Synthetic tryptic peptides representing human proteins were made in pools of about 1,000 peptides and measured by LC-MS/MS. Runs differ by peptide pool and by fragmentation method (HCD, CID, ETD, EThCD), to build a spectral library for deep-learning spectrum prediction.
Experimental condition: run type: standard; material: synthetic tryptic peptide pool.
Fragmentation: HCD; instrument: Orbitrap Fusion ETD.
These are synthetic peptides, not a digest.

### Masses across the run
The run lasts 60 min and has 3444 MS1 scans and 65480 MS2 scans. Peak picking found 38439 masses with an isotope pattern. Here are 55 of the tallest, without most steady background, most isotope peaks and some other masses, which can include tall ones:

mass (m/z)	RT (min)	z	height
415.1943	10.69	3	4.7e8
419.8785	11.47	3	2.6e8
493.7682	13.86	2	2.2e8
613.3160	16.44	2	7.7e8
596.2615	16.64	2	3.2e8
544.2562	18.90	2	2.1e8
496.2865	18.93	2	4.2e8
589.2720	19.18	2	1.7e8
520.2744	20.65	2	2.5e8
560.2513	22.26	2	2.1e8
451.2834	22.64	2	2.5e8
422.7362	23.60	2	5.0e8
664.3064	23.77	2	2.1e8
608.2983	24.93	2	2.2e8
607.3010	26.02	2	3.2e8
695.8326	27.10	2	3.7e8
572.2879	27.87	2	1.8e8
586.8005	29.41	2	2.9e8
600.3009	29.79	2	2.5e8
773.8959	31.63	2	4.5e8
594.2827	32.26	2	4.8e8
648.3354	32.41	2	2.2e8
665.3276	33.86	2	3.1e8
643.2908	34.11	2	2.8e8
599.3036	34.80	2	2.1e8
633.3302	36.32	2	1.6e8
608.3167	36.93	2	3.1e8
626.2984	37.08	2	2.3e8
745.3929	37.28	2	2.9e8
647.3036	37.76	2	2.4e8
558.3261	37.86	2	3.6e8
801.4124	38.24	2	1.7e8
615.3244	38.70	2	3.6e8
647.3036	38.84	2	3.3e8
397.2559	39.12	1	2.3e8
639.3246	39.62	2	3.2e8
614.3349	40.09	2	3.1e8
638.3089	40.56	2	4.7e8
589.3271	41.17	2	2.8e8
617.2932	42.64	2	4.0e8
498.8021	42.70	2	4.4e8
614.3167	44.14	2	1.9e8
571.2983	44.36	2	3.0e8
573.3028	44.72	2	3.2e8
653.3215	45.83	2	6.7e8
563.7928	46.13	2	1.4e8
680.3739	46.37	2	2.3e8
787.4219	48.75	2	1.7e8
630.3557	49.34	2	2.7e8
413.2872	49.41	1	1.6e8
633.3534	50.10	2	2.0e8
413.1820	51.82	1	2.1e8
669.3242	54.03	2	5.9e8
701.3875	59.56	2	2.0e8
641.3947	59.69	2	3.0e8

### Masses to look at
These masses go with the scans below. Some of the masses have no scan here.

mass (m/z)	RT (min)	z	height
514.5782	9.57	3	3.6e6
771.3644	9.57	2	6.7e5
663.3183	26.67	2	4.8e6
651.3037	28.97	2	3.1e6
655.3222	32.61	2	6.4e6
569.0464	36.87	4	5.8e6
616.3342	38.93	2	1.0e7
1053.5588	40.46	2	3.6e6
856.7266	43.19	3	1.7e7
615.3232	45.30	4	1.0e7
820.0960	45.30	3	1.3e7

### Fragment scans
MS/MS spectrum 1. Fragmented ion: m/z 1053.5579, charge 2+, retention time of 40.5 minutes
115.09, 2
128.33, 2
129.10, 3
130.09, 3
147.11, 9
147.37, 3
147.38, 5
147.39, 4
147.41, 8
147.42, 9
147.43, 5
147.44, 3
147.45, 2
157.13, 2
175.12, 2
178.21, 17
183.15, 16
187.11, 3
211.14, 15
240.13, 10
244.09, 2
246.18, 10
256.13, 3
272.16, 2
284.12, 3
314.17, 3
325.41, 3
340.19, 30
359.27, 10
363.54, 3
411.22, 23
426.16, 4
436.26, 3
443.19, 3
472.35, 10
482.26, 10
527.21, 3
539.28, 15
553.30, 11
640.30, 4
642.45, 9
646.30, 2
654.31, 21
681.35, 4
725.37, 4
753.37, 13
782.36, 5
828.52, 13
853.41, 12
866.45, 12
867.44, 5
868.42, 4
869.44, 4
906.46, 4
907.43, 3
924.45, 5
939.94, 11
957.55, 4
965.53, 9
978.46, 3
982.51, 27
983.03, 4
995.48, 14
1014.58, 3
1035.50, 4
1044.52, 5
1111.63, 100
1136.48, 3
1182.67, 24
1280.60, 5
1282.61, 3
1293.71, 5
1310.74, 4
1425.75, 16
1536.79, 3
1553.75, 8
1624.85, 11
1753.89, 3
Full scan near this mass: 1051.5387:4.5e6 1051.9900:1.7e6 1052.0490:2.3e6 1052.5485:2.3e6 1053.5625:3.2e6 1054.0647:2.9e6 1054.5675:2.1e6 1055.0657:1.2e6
Interpretation: AAPLEAQDQAPGEGEGLLIVK
Confidence: confident
Fragment annotation:
* 115.09 = a(2)
* 129.10 = y(1)-H2O
* 130.09 = y(1)-NH3
* 147.11 = y(1)
* 183.15 = int(PL-CO)
* 211.14 = int(PL)
* 240.13 = b(3)
* 244.09 = int(QD)
* 246.18 = y(2)
* 284.12 = int(PGE)
* 314.17 = int(LEA)
* 340.19 = int(PLE)
* 359.27 = y(3)
* 411.22 = int(APLE)
* 443.19 = int(AQDQ)
* 472.35 = y(4)
* 482.26 = b(5)
* 527.21 = int(PGEGEG)
* 539.28 = int(PLEAQ)
* 553.30 = b(6)
* 642.45 = y(6)
* 654.31 = int(PLEAQD)
* 681.35 = b(7)
* 828.52 = y(8)
* 924.45 = b(9)
* 957.55 = y(9)
* 982.51 = y(19)^2+
* 983.03 = y(19)^2+ iso1
* 995.48 = b(10)
* 1014.58 = y(10)
* 1111.63 = y(11)
* 1182.67 = y(12)
* 1293.71 = y(13)-NH3
* 1310.74 = y(13)
* 1425.75 = y(14)
* 1536.79 = y(15)-NH3
* 1624.85 = y(16)
* 1753.89 = y(17)

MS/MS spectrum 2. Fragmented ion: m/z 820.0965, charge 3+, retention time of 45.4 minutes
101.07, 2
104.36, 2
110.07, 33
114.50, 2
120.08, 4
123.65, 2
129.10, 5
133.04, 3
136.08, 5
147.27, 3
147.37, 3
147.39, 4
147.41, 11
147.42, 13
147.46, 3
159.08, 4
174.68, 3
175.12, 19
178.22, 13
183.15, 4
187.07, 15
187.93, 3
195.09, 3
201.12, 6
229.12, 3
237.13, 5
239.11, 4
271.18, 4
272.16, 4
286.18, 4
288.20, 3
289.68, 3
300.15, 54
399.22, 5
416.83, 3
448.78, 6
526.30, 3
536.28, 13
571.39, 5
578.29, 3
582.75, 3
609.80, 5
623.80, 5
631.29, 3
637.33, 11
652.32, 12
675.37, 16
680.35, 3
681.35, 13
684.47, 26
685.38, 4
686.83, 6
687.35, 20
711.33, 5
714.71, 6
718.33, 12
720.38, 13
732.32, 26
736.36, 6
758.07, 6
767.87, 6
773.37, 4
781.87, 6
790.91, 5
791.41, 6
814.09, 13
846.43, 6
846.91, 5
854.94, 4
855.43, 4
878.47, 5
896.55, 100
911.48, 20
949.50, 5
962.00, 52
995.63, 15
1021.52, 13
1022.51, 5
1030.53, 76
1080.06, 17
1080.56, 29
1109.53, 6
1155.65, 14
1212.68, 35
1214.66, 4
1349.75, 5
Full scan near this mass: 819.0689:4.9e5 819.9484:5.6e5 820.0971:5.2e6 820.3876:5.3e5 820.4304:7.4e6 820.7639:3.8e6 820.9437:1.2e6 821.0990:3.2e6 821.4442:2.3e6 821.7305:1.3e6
Interpretation: DAIVHTLQAC(+57.02)HGC(+57.02)VPDLALVLR
Confidence: confident
Fragment annotation:
* 101.07 = imm(Q)
* 110.07 = imm(H)
* 133.04 = imm(C(cam))
* 159.08 = a(2)
* 175.12 = y(1)
* 187.07 = b(2)
* 195.09 = int(HG)
* 201.12 = int(DL-CO)
* 229.12 = int(DL)
* 237.13 = int(VH)
* 239.11 = int(HT)
* 271.18 = y(2)-NH3
* 272.16 = a(3)
* 288.20 = y(2)
* 300.15 = b(3)
* 399.22 = b(4)
* 448.78 = y(8)^2+
* 536.28 = b(5)
* 571.39 = y(5)
* 623.80 = b(11)^2+
* 637.33 = b(6)
* 652.32 = b(12)^2+
* 675.37 = y(12)^2+
* 684.47 = y(6)
* 720.38 = y(19)^3+
* 732.32 = b(13)^2+
* 758.07 = y(20)^3+
* 781.87 = b(14)^2+
* 790.91 = y(14)^2+
* 791.41 = y(14)^2+ iso1
* 814.09 = parent-H2O^3+
* 846.43 = y(15)-NH3^2+
* 846.91 = y(15)-NH3^2+ iso1
* 854.94 = y(15)^2+
* 855.43 = y(15)^2+ iso1
* 878.47 = b(8)
* 896.55 = y(8)
* 911.48 = y(16)^2+
* 949.50 = b(9)
* 962.00 = y(17)^2+
* 995.63 = y(9)
* 1021.52 = y(18)-H2O^2+
* 1030.53 = y(18)^2+
* 1080.06 = y(19)^2+
* 1080.56 = y(19)^2+ iso1
* 1109.53 = b(10)
* 1155.65 = y(10)
* 1212.68 = y(11)
* 1349.75 = y(12)

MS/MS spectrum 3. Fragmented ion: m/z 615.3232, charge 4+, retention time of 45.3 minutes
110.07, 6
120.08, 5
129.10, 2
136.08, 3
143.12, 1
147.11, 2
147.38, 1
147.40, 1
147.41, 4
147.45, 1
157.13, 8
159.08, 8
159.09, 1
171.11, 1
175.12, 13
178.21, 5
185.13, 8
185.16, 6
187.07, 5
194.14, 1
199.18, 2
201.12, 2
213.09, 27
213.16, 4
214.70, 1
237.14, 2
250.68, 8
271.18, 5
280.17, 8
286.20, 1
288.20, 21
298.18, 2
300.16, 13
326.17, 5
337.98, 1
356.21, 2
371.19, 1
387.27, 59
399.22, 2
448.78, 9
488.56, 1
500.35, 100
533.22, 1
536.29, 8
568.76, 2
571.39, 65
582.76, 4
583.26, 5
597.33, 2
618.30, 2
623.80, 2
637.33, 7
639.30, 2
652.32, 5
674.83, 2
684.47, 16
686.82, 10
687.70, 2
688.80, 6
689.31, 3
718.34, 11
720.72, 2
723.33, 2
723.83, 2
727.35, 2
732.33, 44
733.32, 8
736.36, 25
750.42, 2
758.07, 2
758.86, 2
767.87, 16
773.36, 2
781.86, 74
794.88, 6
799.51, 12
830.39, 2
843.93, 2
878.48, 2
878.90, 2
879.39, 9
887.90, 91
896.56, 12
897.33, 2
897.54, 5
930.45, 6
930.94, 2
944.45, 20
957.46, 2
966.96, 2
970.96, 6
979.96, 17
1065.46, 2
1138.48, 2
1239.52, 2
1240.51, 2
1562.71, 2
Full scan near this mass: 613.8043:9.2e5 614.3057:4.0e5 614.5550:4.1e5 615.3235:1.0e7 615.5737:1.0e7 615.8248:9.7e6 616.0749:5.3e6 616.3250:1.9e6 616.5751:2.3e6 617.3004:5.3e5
The same neutral mass as scan 2, in a different charge state and at about the same time. Recurring here: scan 2's b(14)^2+, y(1), y(2), y(5), y(6), y(8), y(8)^2+ and y(20)^3+.
Interpretation: DAIVHTLQAC(+57.02)HGC(+57.02)VPDLALVLR
Confidence: confident
Fragment annotation:
* 110.07 = imm(H)
* 157.13 = int(AI-CO)
* 159.08 = a(2)
* 175.12 = y(1)
* 185.13 = int(AI)
* 185.16 = int(IV-CO)
* 187.07 = b(2)
* 194.14 = y(3)^2+
* 213.09 = int(PD)
* 213.16 = int(IV)
* 237.14 = int(VH)
* 250.68 = y(4)^2+
* 271.18 = y(2)-NH3
* 286.20 = y(5)^2+
* 288.20 = y(2)
* 300.16 = b(3)
* 326.17 = int(PDL)
* 387.27 = y(3)
* 399.22 = b(4)
* 448.78 = y(8)^2+
* 488.56 = b(13)^3+
* 500.35 = y(4)
* 536.29 = b(5)
* 571.39 = y(5)
* 623.80 = b(11)^2+
* 637.33 = b(6)
* 652.32 = b(12)^2+
* 684.47 = y(6)
* 723.33 = b(13)-H2O^2+
* 723.83 = b(13)-NH3^2+
* 732.33 = b(13)^2+
* 750.42 = b(7)
* 758.07 = y(20)^3+
* 773.36 = b(14)-NH3^2+
* 781.86 = b(14)^2+
* 799.51 = y(7)
* 830.39 = b(15)^2+
* 878.48 = b(8)
* 878.90 = b(16)-H2O^2+
* 879.39 = b(16)-NH3^2+
* 887.90 = b(16)^2+
* 896.56 = y(8)
* 944.45 = b(17)^2+
* 970.96 = b(18)-H2O^2+
* 979.96 = b(18)^2+
* 1562.71 = b(14)

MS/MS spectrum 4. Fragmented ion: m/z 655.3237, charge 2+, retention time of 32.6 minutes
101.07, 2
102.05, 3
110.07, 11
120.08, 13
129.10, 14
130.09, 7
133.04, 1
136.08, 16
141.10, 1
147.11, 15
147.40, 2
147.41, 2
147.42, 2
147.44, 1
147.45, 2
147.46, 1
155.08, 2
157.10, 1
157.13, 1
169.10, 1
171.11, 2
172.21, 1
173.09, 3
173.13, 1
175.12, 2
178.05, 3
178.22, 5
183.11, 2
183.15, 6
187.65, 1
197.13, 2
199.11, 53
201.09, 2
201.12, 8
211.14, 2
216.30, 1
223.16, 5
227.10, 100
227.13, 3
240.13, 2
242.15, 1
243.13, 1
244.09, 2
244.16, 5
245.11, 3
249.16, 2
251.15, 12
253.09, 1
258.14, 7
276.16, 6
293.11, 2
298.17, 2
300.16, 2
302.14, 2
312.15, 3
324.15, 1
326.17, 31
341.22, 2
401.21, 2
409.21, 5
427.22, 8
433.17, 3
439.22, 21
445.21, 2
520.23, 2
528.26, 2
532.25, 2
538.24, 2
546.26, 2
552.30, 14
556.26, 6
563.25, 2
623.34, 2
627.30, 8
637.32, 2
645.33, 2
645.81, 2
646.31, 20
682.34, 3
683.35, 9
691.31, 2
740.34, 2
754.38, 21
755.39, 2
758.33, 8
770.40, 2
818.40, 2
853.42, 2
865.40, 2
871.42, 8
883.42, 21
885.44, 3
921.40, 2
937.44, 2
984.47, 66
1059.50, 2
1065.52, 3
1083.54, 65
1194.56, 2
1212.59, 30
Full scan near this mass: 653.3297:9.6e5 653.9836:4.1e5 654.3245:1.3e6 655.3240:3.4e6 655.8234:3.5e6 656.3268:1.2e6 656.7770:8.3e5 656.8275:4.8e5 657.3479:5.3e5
Interpretation: PEVTEAMLYEK
Confidence: confident
Fragment annotation:
* 102.05 = imm(E)
* 129.10 = y(1)-H2O
* 130.09 = y(1)-NH3
* 136.08 = imm(Y)
* 147.11 = y(1)
* 173.09 = int(EA-CO)
* 173.13 = int(VT-CO)
* 183.11 = int(VT-H2O)
* 199.11 = a(2)
* 201.09 = int(EA)
* 201.12 = int(VT)
* 227.10 = b(2)
* 258.14 = y(2)-H2O
* 276.16 = y(2)
* 293.11 = int(YE)
* 298.17 = a(3)
* 302.14 = int(TEA)
* 326.17 = b(3)
* 401.21 = int(VTEA)
* 409.21 = b(4)-H2O
* 427.22 = b(4)
* 433.17 = int(TEAM)
* 439.22 = y(3)
* 445.21 = int(EAML)
* 552.30 = y(4)
* 556.26 = b(5)
* 627.30 = b(6)
* 646.31 = parent-H2O^2+
* 683.35 = y(5)
* 754.38 = y(6)
* 755.39 = y(6) iso1
* 758.33 = b(7)
* 865.40 = y(7)-H2O
* 871.42 = b(8)
* 883.42 = y(7)
* 984.47 = y(8)
* 1065.52 = y(9)-H2O
* 1083.54 = y(9)
* 1194.56 = y(10)-H2O
* 1212.59 = y(10)

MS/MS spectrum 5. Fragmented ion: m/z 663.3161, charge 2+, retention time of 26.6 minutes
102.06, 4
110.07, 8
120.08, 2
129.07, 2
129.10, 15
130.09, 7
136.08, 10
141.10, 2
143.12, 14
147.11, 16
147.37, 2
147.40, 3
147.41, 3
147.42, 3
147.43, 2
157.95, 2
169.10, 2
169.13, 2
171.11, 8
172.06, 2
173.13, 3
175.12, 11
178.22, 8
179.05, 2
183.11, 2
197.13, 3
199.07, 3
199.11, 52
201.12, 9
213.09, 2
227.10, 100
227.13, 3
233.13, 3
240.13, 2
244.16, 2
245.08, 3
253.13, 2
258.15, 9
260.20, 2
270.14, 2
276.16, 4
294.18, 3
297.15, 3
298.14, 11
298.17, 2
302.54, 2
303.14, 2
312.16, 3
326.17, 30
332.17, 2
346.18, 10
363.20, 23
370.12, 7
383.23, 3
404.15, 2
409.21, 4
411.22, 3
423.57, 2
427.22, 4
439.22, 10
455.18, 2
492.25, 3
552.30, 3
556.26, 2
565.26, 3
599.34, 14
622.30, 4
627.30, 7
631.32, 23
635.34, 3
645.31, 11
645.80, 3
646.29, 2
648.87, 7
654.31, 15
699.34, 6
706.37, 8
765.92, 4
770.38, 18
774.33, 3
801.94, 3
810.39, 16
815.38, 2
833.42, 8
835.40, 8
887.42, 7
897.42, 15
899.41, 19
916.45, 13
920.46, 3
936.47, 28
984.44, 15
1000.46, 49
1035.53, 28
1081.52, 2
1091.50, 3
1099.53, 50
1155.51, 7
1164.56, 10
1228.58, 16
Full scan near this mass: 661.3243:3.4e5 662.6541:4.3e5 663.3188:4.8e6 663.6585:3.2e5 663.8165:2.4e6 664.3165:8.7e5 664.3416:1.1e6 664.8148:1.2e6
Relative to scan 4, the neutral mass is about 15.98 Da heavier. Recurring here: that scan's b(3), b(4), b(5), b(6), y(1), y(2), y(3) and y(4). Moved by the same mass: that scan's b(7) to 774.33, b(8) to 887.42, y(5) to 699.34, y(6) to 770.38, y(7) to 899.41.
Interpretation: PEVTEAM(+15.99)LYEK
Confidence: confident
Fragment annotation:
* 102.06 = imm(E)
* 129.10 = y(1)-H2O
* 130.09 = y(1)-NH3
* 136.08 = imm(Y)
* 147.11 = y(1)
* 173.13 = int(VT-CO)
* 183.11 = int(VT-H2O)
* 199.11 = a(2)
* 201.12 = int(VT)
* 227.10 = b(2)
* 258.15 = y(2)-H2O
* 276.16 = y(2)
* 298.17 = a(3)
* 326.17 = b(3)
* 332.17 = int(AM(+15.99)L)
* 409.21 = b(4)-H2O
* 427.22 = b(4)
* 439.22 = y(3)
* 552.30 = y(4)
* 556.26 = b(5)
* 627.30 = b(6)
* 631.32 = parent-CH4SO^2+
* 635.34 = y(5)-CH4SO
* 654.31 = parent-H2O^2+
* 699.34 = y(5)
* 706.37 = y(6)-CH4SO
* 770.38 = y(6)
* 774.33 = b(7)
* 887.42 = b(8)
* 899.41 = y(7)
* 936.47 = y(8)-CH4SO
* 1000.46 = y(8)
* 1035.53 = y(9)-CH4SO
* 1081.52 = y(9)-H2O
* 1099.53 = y(9)
* 1164.56 = y(10)-CH4SO
* 1228.58 = y(10)

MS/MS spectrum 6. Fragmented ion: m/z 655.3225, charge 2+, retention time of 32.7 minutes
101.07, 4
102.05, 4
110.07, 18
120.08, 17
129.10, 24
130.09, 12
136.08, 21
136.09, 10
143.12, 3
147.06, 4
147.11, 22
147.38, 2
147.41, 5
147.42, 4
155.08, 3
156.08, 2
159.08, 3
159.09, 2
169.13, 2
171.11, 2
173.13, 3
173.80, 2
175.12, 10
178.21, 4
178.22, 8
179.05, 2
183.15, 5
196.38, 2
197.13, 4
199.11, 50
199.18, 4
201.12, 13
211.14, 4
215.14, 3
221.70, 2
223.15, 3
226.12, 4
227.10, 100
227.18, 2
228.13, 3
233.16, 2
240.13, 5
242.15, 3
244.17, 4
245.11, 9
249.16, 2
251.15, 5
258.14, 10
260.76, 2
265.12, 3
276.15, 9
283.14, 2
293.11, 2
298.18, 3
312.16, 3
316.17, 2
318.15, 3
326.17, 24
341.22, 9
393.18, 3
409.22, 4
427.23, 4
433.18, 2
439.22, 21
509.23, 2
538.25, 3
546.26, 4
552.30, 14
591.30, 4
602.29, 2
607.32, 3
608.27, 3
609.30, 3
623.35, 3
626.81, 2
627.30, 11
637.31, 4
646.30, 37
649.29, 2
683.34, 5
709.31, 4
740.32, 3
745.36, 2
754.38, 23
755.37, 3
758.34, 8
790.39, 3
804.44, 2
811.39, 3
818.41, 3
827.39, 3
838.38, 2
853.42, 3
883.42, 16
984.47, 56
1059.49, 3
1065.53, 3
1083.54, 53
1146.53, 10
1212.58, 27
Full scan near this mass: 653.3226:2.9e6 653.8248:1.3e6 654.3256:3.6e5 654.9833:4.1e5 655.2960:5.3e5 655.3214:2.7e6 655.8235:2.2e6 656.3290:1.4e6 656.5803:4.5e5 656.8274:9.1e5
The same precursor as scan 4 and at about the same time. The peaks in common include that scan's y(3), y(4), y(5), y(6), y(7), y(8), y(9) and y(10).
Interpretation: PEVTEAMLYEK
Confidence: confident
Fragment annotation:
* 102.05 = imm(E)
* 129.10 = y(1)-H2O
* 130.09 = y(1)-NH3
* 136.08 = imm(Y)
* 147.11 = y(1)
* 173.13 = int(VT-CO)
* 199.11 = a(2)
* 201.12 = int(VT)
* 227.10 = b(2)
* 258.14 = y(2)-H2O
* 276.15 = y(2)
* 293.11 = int(YE)
* 298.18 = a(3)
* 316.17 = int(AML)
* 326.17 = b(3)
* 433.18 = int(TEAM)
* 439.22 = y(3)
* 538.25 = b(5)-H2O
* 552.30 = y(4)
* 627.30 = b(6)
* 683.34 = y(5)
* 754.38 = y(6)
* 758.34 = b(7)
* 883.42 = y(7)
* 984.47 = y(8)
* 1065.53 = y(9)-H2O
* 1083.54 = y(9)
* 1212.58 = y(10)

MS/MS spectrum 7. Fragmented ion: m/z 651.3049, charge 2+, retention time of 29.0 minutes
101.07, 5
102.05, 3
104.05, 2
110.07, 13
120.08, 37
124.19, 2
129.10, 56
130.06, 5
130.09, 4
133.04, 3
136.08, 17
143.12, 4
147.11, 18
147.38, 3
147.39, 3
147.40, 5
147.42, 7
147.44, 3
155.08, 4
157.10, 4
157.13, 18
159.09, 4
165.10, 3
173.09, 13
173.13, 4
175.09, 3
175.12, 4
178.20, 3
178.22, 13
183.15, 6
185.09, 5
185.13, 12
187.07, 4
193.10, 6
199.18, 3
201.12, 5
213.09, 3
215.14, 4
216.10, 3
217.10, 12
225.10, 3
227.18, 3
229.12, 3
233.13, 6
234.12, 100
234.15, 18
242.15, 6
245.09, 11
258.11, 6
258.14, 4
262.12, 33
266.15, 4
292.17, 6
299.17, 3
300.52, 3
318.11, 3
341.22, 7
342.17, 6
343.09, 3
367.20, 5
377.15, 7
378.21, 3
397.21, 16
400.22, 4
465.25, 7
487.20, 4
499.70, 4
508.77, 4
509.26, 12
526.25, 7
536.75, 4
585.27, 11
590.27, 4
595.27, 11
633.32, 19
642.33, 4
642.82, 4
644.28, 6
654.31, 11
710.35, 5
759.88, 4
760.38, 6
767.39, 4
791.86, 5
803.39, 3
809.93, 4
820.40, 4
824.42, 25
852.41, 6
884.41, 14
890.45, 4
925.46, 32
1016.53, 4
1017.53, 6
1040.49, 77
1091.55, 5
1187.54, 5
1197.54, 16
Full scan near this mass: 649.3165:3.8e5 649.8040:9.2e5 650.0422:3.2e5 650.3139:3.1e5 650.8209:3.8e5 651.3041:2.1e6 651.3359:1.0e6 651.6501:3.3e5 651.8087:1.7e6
Interpretation: NFDTGLQEYKS
Confidence: confident
Fragment annotation:
* 101.07 = imm(Q)
* 102.05 = imm(E)
* 120.08 = imm(F)
* 136.08 = imm(Y)
* 234.12 = a(2)
* 234.15 = y(2)
* 242.15 = int(LQ)
* 245.09 = b(2)-NH3
* 258.11 = int(QE)
* 262.12 = b(2)
* 292.17 = int(YK)
* 299.17 = int(GLQ)
* 377.15 = b(3)
* 397.21 = y(3)
* 400.22 = int(TGLQ)
* 526.25 = y(4)
* 585.27 = y(10)-H2O^2+
* 590.27 = b(10)-NH3^2+
* 654.31 = y(5)
* 767.39 = y(6)
* 824.42 = y(7)
* 925.46 = y(8)
* 1040.49 = y(9)
* 1187.54 = y(10)

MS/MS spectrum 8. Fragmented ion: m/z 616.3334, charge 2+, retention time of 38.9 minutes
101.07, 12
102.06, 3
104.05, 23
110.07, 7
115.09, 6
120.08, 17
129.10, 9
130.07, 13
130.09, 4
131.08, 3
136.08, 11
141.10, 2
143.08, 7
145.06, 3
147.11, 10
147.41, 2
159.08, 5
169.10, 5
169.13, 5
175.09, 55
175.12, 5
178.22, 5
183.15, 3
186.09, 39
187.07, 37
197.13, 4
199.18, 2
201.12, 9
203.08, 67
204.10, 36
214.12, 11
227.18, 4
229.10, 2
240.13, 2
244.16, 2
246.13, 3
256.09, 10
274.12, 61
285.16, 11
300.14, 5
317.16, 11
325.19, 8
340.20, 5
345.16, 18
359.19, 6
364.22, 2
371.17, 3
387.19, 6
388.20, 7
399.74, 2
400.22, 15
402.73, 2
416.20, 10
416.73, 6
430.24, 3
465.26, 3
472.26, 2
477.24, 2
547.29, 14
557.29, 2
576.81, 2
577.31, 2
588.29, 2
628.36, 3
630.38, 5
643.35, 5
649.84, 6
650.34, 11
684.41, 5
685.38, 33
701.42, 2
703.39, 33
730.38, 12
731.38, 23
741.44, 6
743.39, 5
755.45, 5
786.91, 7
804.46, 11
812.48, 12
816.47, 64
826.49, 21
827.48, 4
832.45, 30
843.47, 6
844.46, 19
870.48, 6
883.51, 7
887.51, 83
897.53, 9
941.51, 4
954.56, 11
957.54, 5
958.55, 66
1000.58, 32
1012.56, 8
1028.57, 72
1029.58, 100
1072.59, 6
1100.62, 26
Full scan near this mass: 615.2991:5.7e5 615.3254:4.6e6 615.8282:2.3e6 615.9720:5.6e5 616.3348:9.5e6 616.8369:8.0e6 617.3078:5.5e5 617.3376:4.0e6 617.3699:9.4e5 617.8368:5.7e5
Interpretation: MAAAALRFPVQG
Confidence: confident
Fragment annotation:
* 101.07 = imm(Q)
* 104.05 = imm(M)
* 115.09 = int(AA-CO)
* 120.08 = imm(F)
* 143.08 = int(AA)
* 169.13 = int(PV-CO)
* 175.09 = a(2)
* 186.09 = y(2)-H2O
* 187.07 = y(2)-NH3
* 197.13 = int(PV)
* 203.08 = b(2)
* 204.10 = y(2)
* 214.12 = int(AAA)
* 246.13 = a(3)
* 274.12 = b(3)
* 285.16 = y(3)-H2O
* 317.16 = a(4)
* 325.19 = int(PVQ)
* 345.16 = b(4)
* 388.20 = a(5)
* 400.22 = y(4)
* 416.20 = b(5)
* 416.73 = b(8)^2+
* 465.26 = b(9)^2+
* 472.26 = int(FPVQ)
* 547.29 = y(5)
* 685.38 = b(7)
* 703.39 = y(6)
* 804.46 = a(8)
* 816.47 = y(7)
* 832.45 = b(8)
* 870.48 = y(8)-NH3
* 887.51 = y(8)
* 941.51 = y(9)-NH3
* 958.55 = y(9)
* 1000.58 = a(10)
* 1012.56 = y(10)-NH3
* 1028.57 = b(10)
* 1029.58 = y(10)
* 1100.62 = y(11)

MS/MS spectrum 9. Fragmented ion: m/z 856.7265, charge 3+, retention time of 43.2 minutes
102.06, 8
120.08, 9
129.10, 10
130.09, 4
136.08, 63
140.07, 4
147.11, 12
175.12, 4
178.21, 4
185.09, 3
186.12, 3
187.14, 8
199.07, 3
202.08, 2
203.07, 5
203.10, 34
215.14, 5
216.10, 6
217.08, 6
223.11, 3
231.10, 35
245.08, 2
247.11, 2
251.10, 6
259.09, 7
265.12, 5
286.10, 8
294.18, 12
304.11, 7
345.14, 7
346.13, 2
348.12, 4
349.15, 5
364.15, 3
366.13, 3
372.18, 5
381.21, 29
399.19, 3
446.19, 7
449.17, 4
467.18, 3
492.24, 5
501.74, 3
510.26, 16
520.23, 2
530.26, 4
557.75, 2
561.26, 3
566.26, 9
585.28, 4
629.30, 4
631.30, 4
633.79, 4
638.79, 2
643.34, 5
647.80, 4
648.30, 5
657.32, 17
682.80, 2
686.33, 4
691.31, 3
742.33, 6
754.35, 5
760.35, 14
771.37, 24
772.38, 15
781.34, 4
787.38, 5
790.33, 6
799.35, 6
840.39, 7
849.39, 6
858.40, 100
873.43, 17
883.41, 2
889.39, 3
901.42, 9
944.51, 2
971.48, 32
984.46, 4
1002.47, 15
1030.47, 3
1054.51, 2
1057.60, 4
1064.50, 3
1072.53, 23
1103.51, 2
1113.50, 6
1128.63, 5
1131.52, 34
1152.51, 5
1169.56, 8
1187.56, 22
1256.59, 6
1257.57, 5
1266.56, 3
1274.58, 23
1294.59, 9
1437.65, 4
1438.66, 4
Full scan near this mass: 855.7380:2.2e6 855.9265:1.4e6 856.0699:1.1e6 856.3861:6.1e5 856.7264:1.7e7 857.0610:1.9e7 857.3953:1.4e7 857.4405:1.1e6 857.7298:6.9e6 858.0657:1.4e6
Interpretation: TENTGKEIEEYSDTLSNFESFK
Confidence: confident
Fragment annotation:
* 102.06 = imm(E)
* 120.08 = imm(F)
* 129.10 = y(1)-H2O
* 130.09 = y(1)-NH3
* 136.08 = imm(Y)
* 147.11 = y(1)
* 186.12 = int(GK)
* 187.14 = int(TL-CO)
* 199.07 = int(DT-H2O)
* 202.08 = int(SN)
* 203.07 = int(SD)
* 203.10 = a(2)
* 215.14 = int(TL)
* 216.10 = int(NT)
* 217.08 = int(DT)
* 223.11 = int(YS-CO)
* 231.10 = b(2)
* 251.10 = int(YS)
* 259.09 = int(EE)
* 286.10 = int(SDT-H2O)
* 294.18 = y(2)
* 304.11 = int(SDT)
* 345.14 = b(3)
* 348.12 = int(YSD-H2O)
* 349.15 = int(SNF)
* 364.15 = int(FES)
* 366.13 = int(YSD)
* 372.18 = int(EIE)
* 381.21 = y(3)
* 446.19 = b(4)
* 467.18 = int(YSDT)
* 492.24 = y(4)-H2O
* 501.74 = b(9)^2+
* 510.26 = y(4)
* 557.75 = b(10)-NH3^2+
* 566.26 = b(10)^2+
* 585.28 = y(10)-H2O^2+
* 631.30 = b(6)
* 638.79 = b(11)-H2O^2+
* 647.80 = b(11)^2+
* 648.30 = b(11)^2+ iso1
* 657.32 = y(5)
* 691.31 = b(12)^2+
* 760.35 = b(7)
* 771.37 = y(6)
* 772.38 = y(6) iso1
* 790.33 = b(14)-H2O^2+
* 799.35 = b(14)^2+
* 840.39 = y(7)-H2O
* 858.40 = y(7)
* 873.43 = b(8)
* 971.48 = y(8)
* 984.46 = b(9)-H2O
* 1002.47 = b(9)
* 1072.53 = y(9)
* 1103.51 = y(19)-H2O^2+
* 1113.50 = b(10)-H2O
* 1131.52 = b(10)
* 1187.56 = y(10)
* 1256.59 = y(11)-H2O
* 1257.57 = y(11)-NH3
* 1274.58 = y(11)
* 1294.59 = b(11)
* 1437.65 = y(12)
* 1438.66 = y(12) iso1

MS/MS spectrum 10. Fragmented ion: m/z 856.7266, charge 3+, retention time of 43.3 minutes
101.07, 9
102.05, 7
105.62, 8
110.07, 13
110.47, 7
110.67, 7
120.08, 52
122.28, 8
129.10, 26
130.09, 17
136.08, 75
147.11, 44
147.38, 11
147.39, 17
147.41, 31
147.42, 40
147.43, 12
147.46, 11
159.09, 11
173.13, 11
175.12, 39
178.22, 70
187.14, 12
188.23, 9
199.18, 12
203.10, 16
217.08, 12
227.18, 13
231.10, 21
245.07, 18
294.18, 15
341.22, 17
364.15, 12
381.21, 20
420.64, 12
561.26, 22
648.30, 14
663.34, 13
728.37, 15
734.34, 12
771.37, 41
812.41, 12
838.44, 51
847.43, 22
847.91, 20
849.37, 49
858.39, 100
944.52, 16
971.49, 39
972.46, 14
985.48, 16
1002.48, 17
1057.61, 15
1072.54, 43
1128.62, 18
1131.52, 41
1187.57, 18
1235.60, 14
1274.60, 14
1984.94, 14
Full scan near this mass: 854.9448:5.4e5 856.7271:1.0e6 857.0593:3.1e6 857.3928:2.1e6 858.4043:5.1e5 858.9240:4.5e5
The same precursor as scan 9 and at about the same time. Shared peaks include that scan's y(2), y(3), y(6), y(7), y(8), y(9), y(10) and y(11).
Interpretation: TENTGKEIEEYSDTLSNFESFK
Confidence: confident
Fragment annotation:
* 102.05 = imm(E)
* 120.08 = imm(F)
* 129.10 = y(1)-H2O
* 130.09 = y(1)-NH3
* 136.08 = imm(Y)
* 147.11 = y(1)
* 203.10 = a(2)
* 217.08 = int(DT)
* 231.10 = b(2)
* 294.18 = y(2)
* 364.15 = int(FES)
* 381.21 = y(3)
* 771.37 = y(6)
* 858.39 = y(7)
* 971.49 = y(8)
* 1002.48 = b(9)
* 1072.54 = y(9)
* 1131.52 = b(10)
* 1187.57 = y(10)
* 1274.60 = y(11)

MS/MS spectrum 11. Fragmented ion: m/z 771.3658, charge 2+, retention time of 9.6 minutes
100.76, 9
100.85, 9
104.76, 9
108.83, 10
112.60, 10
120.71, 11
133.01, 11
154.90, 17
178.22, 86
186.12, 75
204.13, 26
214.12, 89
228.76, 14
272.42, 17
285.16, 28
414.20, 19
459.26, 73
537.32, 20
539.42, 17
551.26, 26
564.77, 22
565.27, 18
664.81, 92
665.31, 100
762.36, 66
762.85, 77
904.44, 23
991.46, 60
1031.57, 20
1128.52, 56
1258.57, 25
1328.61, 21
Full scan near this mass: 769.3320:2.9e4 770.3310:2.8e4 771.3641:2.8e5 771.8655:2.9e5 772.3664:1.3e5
Interpretation: NVAEHSNTTEGPTGK
Confidence: confident
Fragment annotation:
* 186.12 = a(2)
* 204.13 = y(2)
* 214.12 = b(2)
* 285.16 = b(3)
* 414.20 = b(4)
* 459.26 = y(5)
* 551.26 = b(5)
* 564.77 = y(11)^2+
* 565.27 = y(11)^2+ iso1
* 664.81 = y(13)^2+
* 665.31 = y(13)^2+ iso1
* 762.36 = parent-H2O^2+
* 762.85 = parent-NH3^2+
* 904.44 = y(9)
* 991.46 = y(10)
* 1128.52 = y(11)
* 1328.61 = y(13)

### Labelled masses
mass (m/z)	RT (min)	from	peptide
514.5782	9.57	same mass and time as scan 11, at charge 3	NVAEHSNTTEGPTGK
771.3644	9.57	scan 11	NVAEHSNTTEGPTGK
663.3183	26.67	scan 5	PEVTEAM(+15.99)LYEK
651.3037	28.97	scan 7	NFDTGLQEYKS
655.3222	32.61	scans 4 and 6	PEVTEAMLYEK
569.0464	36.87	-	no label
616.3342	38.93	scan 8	MAAAALRFPVQG
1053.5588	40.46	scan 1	AAPLEAQDQAPGEGEGLLIVK
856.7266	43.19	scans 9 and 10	TENTGKEIEEYSDTLSNFESFK
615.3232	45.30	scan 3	DAIVHTLQAC(+57.02)HGC(+57.02)VPDLALVLR
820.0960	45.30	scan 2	DAIVHTLQAC(+57.02)HGC(+57.02)VPDLALVLR